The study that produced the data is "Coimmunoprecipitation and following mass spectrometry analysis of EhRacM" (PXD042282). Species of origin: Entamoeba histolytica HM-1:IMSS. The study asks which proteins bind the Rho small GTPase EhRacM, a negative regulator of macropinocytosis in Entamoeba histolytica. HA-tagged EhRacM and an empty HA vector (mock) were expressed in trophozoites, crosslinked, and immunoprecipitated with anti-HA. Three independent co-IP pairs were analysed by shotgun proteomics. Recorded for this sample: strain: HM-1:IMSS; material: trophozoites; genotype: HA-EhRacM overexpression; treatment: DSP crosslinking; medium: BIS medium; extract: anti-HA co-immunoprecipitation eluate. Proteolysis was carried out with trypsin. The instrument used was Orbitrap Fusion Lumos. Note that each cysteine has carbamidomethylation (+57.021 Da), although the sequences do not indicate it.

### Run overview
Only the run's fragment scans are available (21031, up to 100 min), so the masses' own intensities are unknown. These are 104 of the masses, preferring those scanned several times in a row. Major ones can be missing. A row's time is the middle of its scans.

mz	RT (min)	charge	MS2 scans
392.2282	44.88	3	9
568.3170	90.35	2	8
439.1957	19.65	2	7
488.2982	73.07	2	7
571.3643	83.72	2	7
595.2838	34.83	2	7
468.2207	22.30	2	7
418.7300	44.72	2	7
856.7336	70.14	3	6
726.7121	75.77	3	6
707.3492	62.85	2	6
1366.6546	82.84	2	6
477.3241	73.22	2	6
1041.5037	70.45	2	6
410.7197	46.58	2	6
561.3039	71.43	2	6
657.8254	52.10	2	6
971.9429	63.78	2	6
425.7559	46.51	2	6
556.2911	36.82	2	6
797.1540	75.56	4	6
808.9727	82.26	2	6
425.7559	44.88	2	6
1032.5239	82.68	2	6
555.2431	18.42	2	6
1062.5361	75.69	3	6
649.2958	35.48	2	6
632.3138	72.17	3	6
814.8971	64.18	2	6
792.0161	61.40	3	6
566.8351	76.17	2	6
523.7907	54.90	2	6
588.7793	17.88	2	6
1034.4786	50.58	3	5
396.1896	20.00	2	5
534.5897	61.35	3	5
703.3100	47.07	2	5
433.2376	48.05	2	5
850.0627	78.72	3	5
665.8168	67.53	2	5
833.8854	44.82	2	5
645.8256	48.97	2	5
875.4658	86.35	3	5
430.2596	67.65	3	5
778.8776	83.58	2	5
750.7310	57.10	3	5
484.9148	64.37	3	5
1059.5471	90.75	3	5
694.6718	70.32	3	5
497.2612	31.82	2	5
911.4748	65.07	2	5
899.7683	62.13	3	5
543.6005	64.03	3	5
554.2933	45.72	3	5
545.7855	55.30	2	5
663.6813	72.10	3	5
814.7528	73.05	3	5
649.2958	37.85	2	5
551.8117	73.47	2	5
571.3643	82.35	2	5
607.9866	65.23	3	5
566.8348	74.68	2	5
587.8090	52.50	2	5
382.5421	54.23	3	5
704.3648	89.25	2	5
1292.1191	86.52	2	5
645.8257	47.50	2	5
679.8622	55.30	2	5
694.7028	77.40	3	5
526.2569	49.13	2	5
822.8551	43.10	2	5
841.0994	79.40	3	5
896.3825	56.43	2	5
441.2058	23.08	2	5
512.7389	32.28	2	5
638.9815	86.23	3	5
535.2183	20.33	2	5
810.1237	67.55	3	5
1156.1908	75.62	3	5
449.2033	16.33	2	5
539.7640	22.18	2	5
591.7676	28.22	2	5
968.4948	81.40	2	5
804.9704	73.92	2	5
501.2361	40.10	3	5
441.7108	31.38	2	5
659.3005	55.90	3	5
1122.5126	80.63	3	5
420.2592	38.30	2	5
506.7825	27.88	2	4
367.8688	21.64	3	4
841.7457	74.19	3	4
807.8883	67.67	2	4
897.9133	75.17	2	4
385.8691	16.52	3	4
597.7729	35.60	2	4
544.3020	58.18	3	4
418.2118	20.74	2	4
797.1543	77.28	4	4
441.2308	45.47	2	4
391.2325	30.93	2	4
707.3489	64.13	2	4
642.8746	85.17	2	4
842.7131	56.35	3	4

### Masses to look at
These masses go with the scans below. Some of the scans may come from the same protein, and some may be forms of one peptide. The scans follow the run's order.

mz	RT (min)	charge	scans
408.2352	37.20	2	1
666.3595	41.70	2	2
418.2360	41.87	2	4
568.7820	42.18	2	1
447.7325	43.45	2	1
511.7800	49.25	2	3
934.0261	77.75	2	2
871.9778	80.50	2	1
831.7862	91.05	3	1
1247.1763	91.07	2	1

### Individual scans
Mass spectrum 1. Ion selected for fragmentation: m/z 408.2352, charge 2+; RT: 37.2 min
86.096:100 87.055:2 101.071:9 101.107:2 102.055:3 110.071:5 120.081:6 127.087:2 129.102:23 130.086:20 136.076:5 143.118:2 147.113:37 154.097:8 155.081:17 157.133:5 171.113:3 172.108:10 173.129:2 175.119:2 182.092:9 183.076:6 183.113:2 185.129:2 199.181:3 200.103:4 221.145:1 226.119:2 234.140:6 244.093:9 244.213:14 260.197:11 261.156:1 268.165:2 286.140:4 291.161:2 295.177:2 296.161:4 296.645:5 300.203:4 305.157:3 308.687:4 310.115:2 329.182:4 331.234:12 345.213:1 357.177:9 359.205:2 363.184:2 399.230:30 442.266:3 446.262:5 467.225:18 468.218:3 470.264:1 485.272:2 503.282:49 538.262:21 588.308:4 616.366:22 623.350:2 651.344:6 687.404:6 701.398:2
Sequences that fit: {"QALGDALK": "99%"}
Source protein: Threonine dehydratase, putative (EHI_049910, C4LUI9)
Marked peaks: y1 (147.113), y2 (260.197), y3 (331.234), y4 (446.262), y5 (503.282), y6 (616.366), y6++ (308.687), y7 (687.404), b2 (200.103), y1-H2O (129.102), y1-NH3 (130.086), y5-H2O (485.272), b2-H2O (182.092), b2-NH3 (183.076), b3-H2O (295.177), b3-NH3 (296.161), b5-H2O (467.225), b6-H2O (538.262), b7-H2O (651.344), a1 (101.071), a2 (172.108), parent-H2O++ (399.230), int. LG-CO (143.118), int. AL-CO (157.133), int. LG (171.113), int. AL (185.129), int. GDA (244.093), int. LGD (286.140), int. ALGD (357.177), imm(L/I) (86.096), imm(K) (101.107)

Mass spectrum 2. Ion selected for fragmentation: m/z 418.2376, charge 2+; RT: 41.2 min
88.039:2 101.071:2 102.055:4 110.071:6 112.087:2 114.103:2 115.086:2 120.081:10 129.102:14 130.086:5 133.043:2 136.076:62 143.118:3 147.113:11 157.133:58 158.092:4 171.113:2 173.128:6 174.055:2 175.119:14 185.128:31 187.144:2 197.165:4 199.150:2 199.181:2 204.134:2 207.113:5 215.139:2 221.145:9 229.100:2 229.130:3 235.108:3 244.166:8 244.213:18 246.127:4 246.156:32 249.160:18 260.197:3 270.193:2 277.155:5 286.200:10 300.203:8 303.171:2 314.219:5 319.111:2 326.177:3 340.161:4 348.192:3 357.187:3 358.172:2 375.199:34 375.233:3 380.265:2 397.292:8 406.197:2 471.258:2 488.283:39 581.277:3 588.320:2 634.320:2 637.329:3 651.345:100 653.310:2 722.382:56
Sequences that fit: {"LAYIEAR": "99%"}
Source protein: Threonine dehydratase, putative (EHI_049910, C4LUI9)
Marked peaks: y1 (175.119), y2 (246.156), y3 (375.199), y4 (488.283), y5 (651.345), y5++ (326.177), y6 (722.382), b2 (185.128), b3 (348.192), y1-NH3 (158.092), y2-NH3 (229.130), y3-H2O (357.187), y3-NH3 (358.172), y4-NH3 (471.258), y5-NH3 (634.320), a2 (157.133), int. AY-CO (207.113), int. AY (235.108), int. YI-CO (249.160), int. YI (277.155), int. YIE (406.197), imm(E) (102.055), imm(R-NH3) (112.087), imm(Y) (136.076)

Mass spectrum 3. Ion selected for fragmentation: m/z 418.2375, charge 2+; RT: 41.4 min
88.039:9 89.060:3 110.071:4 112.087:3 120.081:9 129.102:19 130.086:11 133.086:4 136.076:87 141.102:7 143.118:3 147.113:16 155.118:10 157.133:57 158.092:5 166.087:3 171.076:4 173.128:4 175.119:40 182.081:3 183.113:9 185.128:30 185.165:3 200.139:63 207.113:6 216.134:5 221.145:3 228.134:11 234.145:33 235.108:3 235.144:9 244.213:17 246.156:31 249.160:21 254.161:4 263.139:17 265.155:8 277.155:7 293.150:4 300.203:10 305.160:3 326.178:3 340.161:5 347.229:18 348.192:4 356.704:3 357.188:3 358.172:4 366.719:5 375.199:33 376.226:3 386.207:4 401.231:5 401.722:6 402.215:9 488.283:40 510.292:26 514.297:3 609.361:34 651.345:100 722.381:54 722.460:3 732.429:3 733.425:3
Same precursor as scan 2 and at about the same time. Recurring here: scan 2's b3, y1, y2, y3, y4, y5, y5++ and y6.
Sequences that fit: {"LAYIEAR": "99%"}
Source protein: Threonine dehydratase, putative (EHI_049910, C4LUI9)
Marked peaks: y1 (175.119), y2 (246.156), y3 (375.199), y4 (488.283), y5 (651.345), y5++ (326.178), y6 (722.381), b2 (185.128), b3 (348.192), y1-NH3 (158.092), y3-H2O (357.188), y3-NH3 (358.172), a2 (157.133), int. AY-CO (207.113), int. AY (235.108), int. YI-CO (249.160), int. YI (277.155), imm(R-NH3) (112.087), imm(Y) (136.076)

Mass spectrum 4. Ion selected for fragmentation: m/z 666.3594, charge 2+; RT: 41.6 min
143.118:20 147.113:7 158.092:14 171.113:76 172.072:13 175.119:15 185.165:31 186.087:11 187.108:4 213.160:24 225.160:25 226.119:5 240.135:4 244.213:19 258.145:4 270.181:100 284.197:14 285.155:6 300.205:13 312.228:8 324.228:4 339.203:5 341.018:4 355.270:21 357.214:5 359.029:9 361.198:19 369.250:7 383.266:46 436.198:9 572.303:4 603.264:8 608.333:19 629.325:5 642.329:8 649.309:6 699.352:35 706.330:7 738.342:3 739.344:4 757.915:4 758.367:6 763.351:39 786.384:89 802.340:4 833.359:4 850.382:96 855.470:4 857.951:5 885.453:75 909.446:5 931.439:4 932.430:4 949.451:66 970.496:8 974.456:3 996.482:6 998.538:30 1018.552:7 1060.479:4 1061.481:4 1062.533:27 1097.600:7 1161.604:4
Sequences that fit: {"VAVIVSGGNVNM(+15.99)R": "99%"}
Source protein: Threonine dehydratase, putative (EHI_049910, C4LUI9)
Marked peaks: y1 (175.119), y3 (436.198), y5 (649.309), y6 (706.330), y7 (763.351), y8 (850.382), y9 (949.451), y10 (1062.533), y11 (1161.604), b2 (171.113), b3 (270.181), b4 (383.266), y1-NH3 (158.092), y6-CH4SO (642.329), y7-CH4SO (699.352), y8-CH4SO (786.384), y8-NH3 (833.359), y9-CH4SO (885.453), y9-H2O (931.439), y9-NH3 (932.430), y10-CH4SO (998.538), y11-CH4SO (1097.600), y11-H2O++ (572.303), a2 (143.118), a4 (355.270), int. GN (172.072), int. VI-CO (185.165), int. VS (187.108), int. VI (213.160), int. AVI (284.197), int. VIV (312.228), int. IVSG (357.214)

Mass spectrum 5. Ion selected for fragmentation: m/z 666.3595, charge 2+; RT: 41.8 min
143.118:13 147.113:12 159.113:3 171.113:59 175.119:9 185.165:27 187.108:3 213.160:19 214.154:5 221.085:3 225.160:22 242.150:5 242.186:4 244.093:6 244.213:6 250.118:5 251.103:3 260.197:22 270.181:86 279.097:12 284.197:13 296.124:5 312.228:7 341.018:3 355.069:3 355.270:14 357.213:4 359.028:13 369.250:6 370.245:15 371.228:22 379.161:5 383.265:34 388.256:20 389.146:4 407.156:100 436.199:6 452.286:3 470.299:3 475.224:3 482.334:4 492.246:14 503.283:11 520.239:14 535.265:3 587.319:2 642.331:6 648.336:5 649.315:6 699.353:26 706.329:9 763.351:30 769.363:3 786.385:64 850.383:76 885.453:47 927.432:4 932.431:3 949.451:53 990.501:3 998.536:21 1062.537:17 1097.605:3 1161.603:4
Same precursor as scan 4 and at about the same time. The peaks in common include scan 4's y3, y5, y6, y7, y8, y9, y10 and y11.
Sequences that fit: {"VAVIVSGGNVNM(+15.99)R": "99%"}
Source protein: Threonine dehydratase, putative (EHI_049910, C4LUI9)
Marked peaks: y1 (175.119), y3 (436.199), y4 (535.265), y5 (649.315), y6 (706.329), y7 (763.351), y8 (850.383), y9 (949.451), y10 (1062.537), y11 (1161.603), b2 (171.113), b3 (270.181), b4 (383.265), b5 (482.334), y6-CH4SO (642.331), y7-CH4SO (699.353), y8-CH4SO (786.385), y9-CH4SO (885.453), y9-NH3 (932.431), y10-CH4SO (998.536), y11-CH4SO (1097.605), a2 (143.118), a3 (242.186), a4 (355.270), int. VS-CO (159.113), int. VI-CO (185.165), int. VS (187.108), int. VI (213.160), int. AVI (284.197), int. VIV (312.228), int. IVSG (357.213)

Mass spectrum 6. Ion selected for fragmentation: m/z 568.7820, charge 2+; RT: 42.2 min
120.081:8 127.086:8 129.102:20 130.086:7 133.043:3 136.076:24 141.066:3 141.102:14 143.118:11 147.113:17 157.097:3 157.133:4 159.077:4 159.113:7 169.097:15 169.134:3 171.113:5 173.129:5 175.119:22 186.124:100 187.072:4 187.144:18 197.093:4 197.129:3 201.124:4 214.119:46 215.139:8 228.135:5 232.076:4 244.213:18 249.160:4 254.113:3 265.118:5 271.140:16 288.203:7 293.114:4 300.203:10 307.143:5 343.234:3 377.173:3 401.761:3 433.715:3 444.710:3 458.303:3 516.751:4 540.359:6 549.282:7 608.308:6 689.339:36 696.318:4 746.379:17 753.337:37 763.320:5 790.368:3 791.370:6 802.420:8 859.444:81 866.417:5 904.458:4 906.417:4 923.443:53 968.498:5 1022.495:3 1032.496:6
Sequences that fit: {"NVGIGM(+15.99)CTIR": "99%"}
Source protein: Threonine dehydratase, putative (EHI_049910, C4LUI9)
Marked peaks: y1 (175.119), y2 (288.203), y4 (549.282), y5 (696.318), y6 (753.337), y6++ (377.173), y7 (866.417), y7++ (433.715), y8 (923.443), b2 (214.119), b3 (271.140), y6-CH4SO (689.339), y7-CH4SO (802.420), y8-CH4SO (859.444), y8-NH3 (906.417), b2-NH3 (197.093), b3-NH3 (254.113), a2 (186.124), int. VG-CO (129.102), int. GI-CO (143.118), int. VG (157.097), int. GI (171.113), int. TI-CO (187.144), int. TI-H2O (197.129), int. TI (215.139), int. GIG (228.135), imm(C(cam)) (133.043)

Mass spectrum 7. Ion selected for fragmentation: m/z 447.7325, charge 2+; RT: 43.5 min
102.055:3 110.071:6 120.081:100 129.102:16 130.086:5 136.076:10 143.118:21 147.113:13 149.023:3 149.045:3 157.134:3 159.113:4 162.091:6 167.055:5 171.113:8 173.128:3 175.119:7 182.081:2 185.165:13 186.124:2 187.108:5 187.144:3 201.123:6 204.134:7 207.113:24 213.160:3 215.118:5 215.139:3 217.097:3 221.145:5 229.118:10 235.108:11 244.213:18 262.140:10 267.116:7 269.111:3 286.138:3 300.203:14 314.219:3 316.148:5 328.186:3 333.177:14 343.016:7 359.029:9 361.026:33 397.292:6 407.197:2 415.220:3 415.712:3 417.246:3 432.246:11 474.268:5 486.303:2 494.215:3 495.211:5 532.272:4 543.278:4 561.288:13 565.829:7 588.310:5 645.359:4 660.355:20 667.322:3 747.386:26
Sequences that fit: {"FSVEVADK": "99%"}
Source protein: Threonine dehydratase, putative (EHI_049910, C4LUI9)
Marked peaks: y1 (147.113), y2 (262.140), y3 (333.177), y4 (432.246), y5 (561.288), y6 (660.355), y7 (747.386), b2 (235.108), y1-H2O (129.102), y1-NH3 (130.086), y3-NH3 (316.148), y4-NH3 (415.220), y5-H2O (543.278), b2-H2O (217.097), a2 (207.113), int. VA-CO (143.118), int. SV-CO (159.113), int. VA (171.113), int. SV (187.108), int. VE-CO (201.123), int. VE (229.118), int. VAD (286.138), int. VEV (328.186), imm(E) (102.055), imm(F) (120.081)

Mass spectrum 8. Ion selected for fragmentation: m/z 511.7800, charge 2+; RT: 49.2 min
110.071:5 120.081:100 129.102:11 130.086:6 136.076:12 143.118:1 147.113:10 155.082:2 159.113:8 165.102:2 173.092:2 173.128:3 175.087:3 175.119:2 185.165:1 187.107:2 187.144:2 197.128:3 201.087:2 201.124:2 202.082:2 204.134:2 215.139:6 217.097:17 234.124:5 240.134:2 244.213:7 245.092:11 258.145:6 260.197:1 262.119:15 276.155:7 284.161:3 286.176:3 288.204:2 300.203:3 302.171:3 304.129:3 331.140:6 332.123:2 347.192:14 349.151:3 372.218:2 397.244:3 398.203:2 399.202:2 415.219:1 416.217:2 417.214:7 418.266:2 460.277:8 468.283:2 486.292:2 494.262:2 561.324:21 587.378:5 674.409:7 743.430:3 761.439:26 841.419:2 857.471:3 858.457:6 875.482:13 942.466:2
Sequences that fit: {"FNSLTLAEK": "99%"}
Source protein: Threonine dehydratase, putative (EHI_049910, C4LUI9)
Marked peaks: y1 (147.113), y2 (276.155), y3 (347.192), y4 (460.277), y5 (561.324), y6 (674.409), y7 (761.439), y8 (875.482), b2 (262.119), b3 (349.151), y1-H2O (129.102), y1-NH3 (130.086), y2-H2O (258.145), y7-H2O (743.430), y7-H2O++ (372.218), y8-H2O (857.471), y8-NH3 (858.457), b2-NH3 (245.092), b3-H2O (331.140), b3-NH3 (332.123), a2 (234.124), int. AE-CO (173.092), int. SL-CO (173.128), int. LT-CO (187.144), int. LT-H2O (197.128), int. AE (201.087), int. SL (201.124), int. NS (202.082), int. LT (215.139), int. SLT-H2O (284.161), int. TLA (286.176), int. SLT (302.171), int. TLAE (415.219), int. NSLT (416.217), imm(F) (120.081)

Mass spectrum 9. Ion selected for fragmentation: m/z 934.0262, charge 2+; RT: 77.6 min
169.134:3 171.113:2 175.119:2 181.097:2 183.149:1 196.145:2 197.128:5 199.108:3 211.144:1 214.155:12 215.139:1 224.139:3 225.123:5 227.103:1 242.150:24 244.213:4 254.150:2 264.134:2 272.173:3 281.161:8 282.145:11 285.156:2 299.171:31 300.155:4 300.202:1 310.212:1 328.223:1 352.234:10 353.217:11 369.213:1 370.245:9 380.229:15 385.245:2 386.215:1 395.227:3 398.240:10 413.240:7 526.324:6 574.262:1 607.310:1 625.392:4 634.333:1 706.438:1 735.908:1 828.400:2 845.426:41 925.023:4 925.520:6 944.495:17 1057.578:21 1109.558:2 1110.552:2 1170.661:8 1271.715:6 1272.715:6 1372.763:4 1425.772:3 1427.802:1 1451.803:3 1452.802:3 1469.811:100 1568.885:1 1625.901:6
Sequences that fit: {"QLGVPTTIIVPNFTNPR": "99%"}
Source protein: Threonine dehydratase, putative (EHI_049910, C4LUI9)
Marked peaks: y1 (175.119), y2 (272.173), y3 (386.215), y5 (634.333), y7 (845.426), y8 (944.495), y9 (1057.578), y10 (1170.661), y11 (1271.715), y12 (1372.763), y13 (1469.811), y14 (1568.885), y15 (1625.901), b2 (242.150), b3 (299.171), b4 (398.240), y7-NH3 (828.400), y13-H2O (1451.803), b2-H2O (224.139), b2-NH3 (225.123), b3-H2O (281.161), b3-NH3 (282.145), b4-H2O (380.229), a2 (214.155), a4 (370.245), parent-H2O++ (925.023), parent-NH3++ (925.520), int. VP-CO (169.134), int. LG (171.113), int. PT-H2O (181.097), int. VP (197.128), int. PT (199.108), int. TI (215.139), int. GVP (254.150), int. PTT (300.155), int. IVP (310.212), int. TII (328.223), int. PTTI (413.240), int. PTTII (526.324), int. PNFTN (574.262), int. PTTIIV (625.392), y11 iso1 (1272.715), y13-H2O iso1 (1452.802)

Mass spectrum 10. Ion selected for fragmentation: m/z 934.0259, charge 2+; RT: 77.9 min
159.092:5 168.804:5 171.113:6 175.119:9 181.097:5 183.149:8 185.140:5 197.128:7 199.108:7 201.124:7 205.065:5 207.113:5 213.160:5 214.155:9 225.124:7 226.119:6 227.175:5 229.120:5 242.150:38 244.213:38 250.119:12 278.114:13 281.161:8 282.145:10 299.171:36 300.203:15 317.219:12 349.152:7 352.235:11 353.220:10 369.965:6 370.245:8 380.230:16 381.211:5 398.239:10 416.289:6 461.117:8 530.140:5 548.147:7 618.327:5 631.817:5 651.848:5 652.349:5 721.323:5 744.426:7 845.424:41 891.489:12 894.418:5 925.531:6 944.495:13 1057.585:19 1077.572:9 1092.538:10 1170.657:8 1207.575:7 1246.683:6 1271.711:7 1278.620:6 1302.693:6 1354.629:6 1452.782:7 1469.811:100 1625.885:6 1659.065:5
Same precursor as scan 9 and at about the same time. The peaks in common include scan 9's b4, y1, y7, y8, y9, y10, y11 and y13.
Sequences that fit: {"QLGVPTTIIVPNFTNPR": "99%"}
Source protein: Threonine dehydratase, putative (EHI_049910, C4LUI9)
Marked peaks: y1 (175.119), y7 (845.424), y8 (944.495), y9 (1057.585), y10 (1170.657), y11 (1271.711), y13 (1469.811), b2 (242.150), b3 (299.171), b4 (398.239), y13-NH3 (1452.782), b2-NH3 (225.124), b3-H2O (281.161), b3-NH3 (282.145), b4-H2O (380.230), b4-NH3 (381.211), a2 (214.155), a4 (370.245), int. LG (171.113), int. PT-H2O (181.097), int. VP (197.128), int. PT (199.108), int. IV (213.160), int. II (227.175)

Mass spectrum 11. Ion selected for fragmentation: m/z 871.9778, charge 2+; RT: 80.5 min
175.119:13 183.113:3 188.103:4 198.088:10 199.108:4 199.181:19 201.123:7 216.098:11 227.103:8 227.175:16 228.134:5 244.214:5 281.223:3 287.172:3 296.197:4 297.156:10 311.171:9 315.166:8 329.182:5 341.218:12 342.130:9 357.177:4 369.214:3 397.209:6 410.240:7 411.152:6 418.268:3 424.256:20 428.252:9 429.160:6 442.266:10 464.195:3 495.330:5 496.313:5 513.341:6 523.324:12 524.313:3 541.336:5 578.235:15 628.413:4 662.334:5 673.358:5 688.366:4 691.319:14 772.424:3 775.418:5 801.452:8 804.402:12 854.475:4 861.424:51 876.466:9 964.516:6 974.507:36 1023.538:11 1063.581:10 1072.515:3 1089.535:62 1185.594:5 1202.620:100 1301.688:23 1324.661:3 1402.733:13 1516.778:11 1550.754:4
Sequences that fit: {"LLNTVIDLGLINCER": "99%"}
Source protein: Threonine dehydratase, putative (EHI_049910, C4LUI9)
Marked peaks: y1 (175.119), y3 (464.195), y4 (578.235), y5 (691.319), y6 (804.402), y7 (861.424), y8 (974.507), y9 (1089.535), y10 (1202.620), y11 (1301.688), y12 (1402.733), y13 (1516.778), b2 (227.175), b3 (341.218), b4 (442.266), b5 (541.336), y9-NH3 (1072.515), y10-NH3 (1185.594), b4-H2O (424.256), b5-H2O (523.324), b5-NH3 (524.313), a2 (199.181), a5 (513.341), int. TV-H2O (183.113), int. NT-CO (188.103), int. NT-H2O (198.088), int. TV (201.123), int. NT (216.098), int. LN (228.134), int. NTV-H2O (297.156), int. LNT-H2O (311.171), int. NTV (315.166), int. LNT (329.182), int. LNTV (428.252)
Looks chimeric with: KYPEGIIYVPEDSVFTIEDASIK/3 at m/z 871.78, with y4 (418.268), y6 (662.334), b6 (688.366), y7 (775.418), b7 (801.452), y8 (876.466), b8 (964.516), y9 (1023.538), b9 (1063.581), y12 (1324.661), y14 (1550.754)

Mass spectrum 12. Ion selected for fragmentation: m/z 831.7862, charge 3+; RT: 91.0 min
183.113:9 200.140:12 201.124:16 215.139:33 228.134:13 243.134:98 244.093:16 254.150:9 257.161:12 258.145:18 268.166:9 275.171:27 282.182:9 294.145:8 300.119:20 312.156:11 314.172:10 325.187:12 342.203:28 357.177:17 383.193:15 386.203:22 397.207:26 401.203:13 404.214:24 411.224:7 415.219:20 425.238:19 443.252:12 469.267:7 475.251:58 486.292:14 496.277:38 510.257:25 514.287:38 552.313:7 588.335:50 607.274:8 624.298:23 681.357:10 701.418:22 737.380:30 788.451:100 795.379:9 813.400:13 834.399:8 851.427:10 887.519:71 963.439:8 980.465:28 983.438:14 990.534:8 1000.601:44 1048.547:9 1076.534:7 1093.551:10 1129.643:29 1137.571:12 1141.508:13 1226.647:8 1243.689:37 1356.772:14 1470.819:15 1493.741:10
Sequences that fit: {"LEVTAPDSPINLNELVSIIAEQK": "99%"}
Source protein: Threonine dehydratase, putative (EHI_049910, C4LUI9)
Marked peaks: y2 (275.171), y3 (404.214), y4 (475.251), y5 (588.335), y6 (701.418), y7 (788.451), y8 (887.519), y9 (1000.601), y10 (1129.643), y11 (1243.689), y12 (1356.772), y13 (1470.819), y18++ (990.534), b2 (243.134), b3 (342.203), b4 (443.252), b5 (514.287), b8 (813.400), b11 (1137.571), b14 (1493.741), y2-H2O (257.161), y2-NH3 (258.145), y3-H2O (386.203), b4-H2O (425.238), b5-H2O (496.277), a2 (215.139), a5 (486.292), int. VT-H2O (183.113), int. IN-CO (200.140), int. VT (201.124), int. IN (228.134), int. NE (244.093), int. PDS (300.119), int. IAE (314.172), int. PIN (325.187), int. LNE (357.177), int. EVTA (401.203), int. PDSPI (510.257), int. PINLN (552.313), int. PDSPIN (624.298), int. PINLNE (681.357)

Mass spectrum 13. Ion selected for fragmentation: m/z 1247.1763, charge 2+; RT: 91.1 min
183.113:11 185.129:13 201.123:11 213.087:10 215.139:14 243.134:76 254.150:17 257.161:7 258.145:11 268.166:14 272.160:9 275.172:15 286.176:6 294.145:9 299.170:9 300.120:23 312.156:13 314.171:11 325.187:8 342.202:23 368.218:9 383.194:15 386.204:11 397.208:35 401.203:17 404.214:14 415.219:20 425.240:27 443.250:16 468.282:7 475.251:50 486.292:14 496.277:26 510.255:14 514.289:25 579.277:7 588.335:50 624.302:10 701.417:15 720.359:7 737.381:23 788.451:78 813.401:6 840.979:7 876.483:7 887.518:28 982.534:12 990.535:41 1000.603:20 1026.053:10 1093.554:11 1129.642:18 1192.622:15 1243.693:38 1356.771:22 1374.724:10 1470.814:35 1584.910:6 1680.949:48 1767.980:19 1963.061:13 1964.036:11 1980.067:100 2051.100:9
The same neutral mass as scan 12, in a different charge state and at about the same time. The peaks in common include scan 12's y7, y8, y9, y10, y11, y12, y13 and y18++.
Sequences that fit: {"LEVTAPDSPINLNELVSIIAEQK": "99%"}
Source protein: Threonine dehydratase, putative (EHI_049910, C4LUI9)
Marked peaks: y2 (275.172), y3 (404.214), y4 (475.251), y5 (588.335), y6 (701.417), y7 (788.451), y8 (887.518), y9 (1000.603), y10 (1129.642), y11 (1243.693), y12 (1356.771), y13 (1470.814), y15 (1680.949), y15++ (840.979), y16 (1767.980), y18 (1980.067), y18++ (990.535), y19 (2051.100), y19++ (1026.053), b2 (243.134), b3 (342.202), b4 (443.250), b5 (514.289), b8 (813.401), y2-H2O (257.161), y2-NH3 (258.145), y3-H2O (386.204), b4-H2O (425.240), b5-H2O (496.277), a2 (215.139), a5 (486.292), int. VT-H2O (183.113), int. IA (185.129), int. VT (201.123), int. PD (213.087), int. VTA-H2O (254.150), int. VTA (272.160), int. PDS (300.120), int. IAE (314.171), int. PIN (325.187), int. EVTA (401.203), int. PDSPI (510.255), int. PDSPIN (624.302)

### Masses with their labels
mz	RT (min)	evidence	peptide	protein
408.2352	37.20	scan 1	QALGDALK	Threonine dehydratase, putative (C4LUI9)
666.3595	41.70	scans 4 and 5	VAVIVSGGNVNM(+15.99)R	Threonine dehydratase, putative (C4LUI9)
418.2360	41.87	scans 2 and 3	LAYIEAR	Threonine dehydratase, putative (C4LUI9)
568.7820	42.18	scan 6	NVGIGM(+15.99)CTIR	Threonine dehydratase, putative (C4LUI9)
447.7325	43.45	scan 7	FSVEVADK	Threonine dehydratase, putative (C4LUI9)
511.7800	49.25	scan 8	FNSLTLAEK	Threonine dehydratase, putative (C4LUI9)
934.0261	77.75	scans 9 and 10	QLGVPTTIIVPNFTNPR	Threonine dehydratase, putative (C4LUI9)
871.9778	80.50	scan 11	LLNTVIDLGLINCER	Threonine dehydratase, putative (C4LUI9)
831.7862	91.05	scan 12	LEVTAPDSPINLNELVSIIAEQK	Threonine dehydratase, putative (C4LUI9)
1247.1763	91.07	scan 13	LEVTAPDSPINLNELVSIIAEQK	Threonine dehydratase, putative (C4LUI9)

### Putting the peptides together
- Scans 1, 2, 3, 4, 5, 6, 7, 8, 9, 10, 11, 12 and 13: 9 peptides of Threonine dehydratase, putative (EHI_049910, C4LUI9). These scans cover residues 89-97, 119-135, 170-176, 328-355, 359-381, 392-409 and 413-420 of its 429 residues.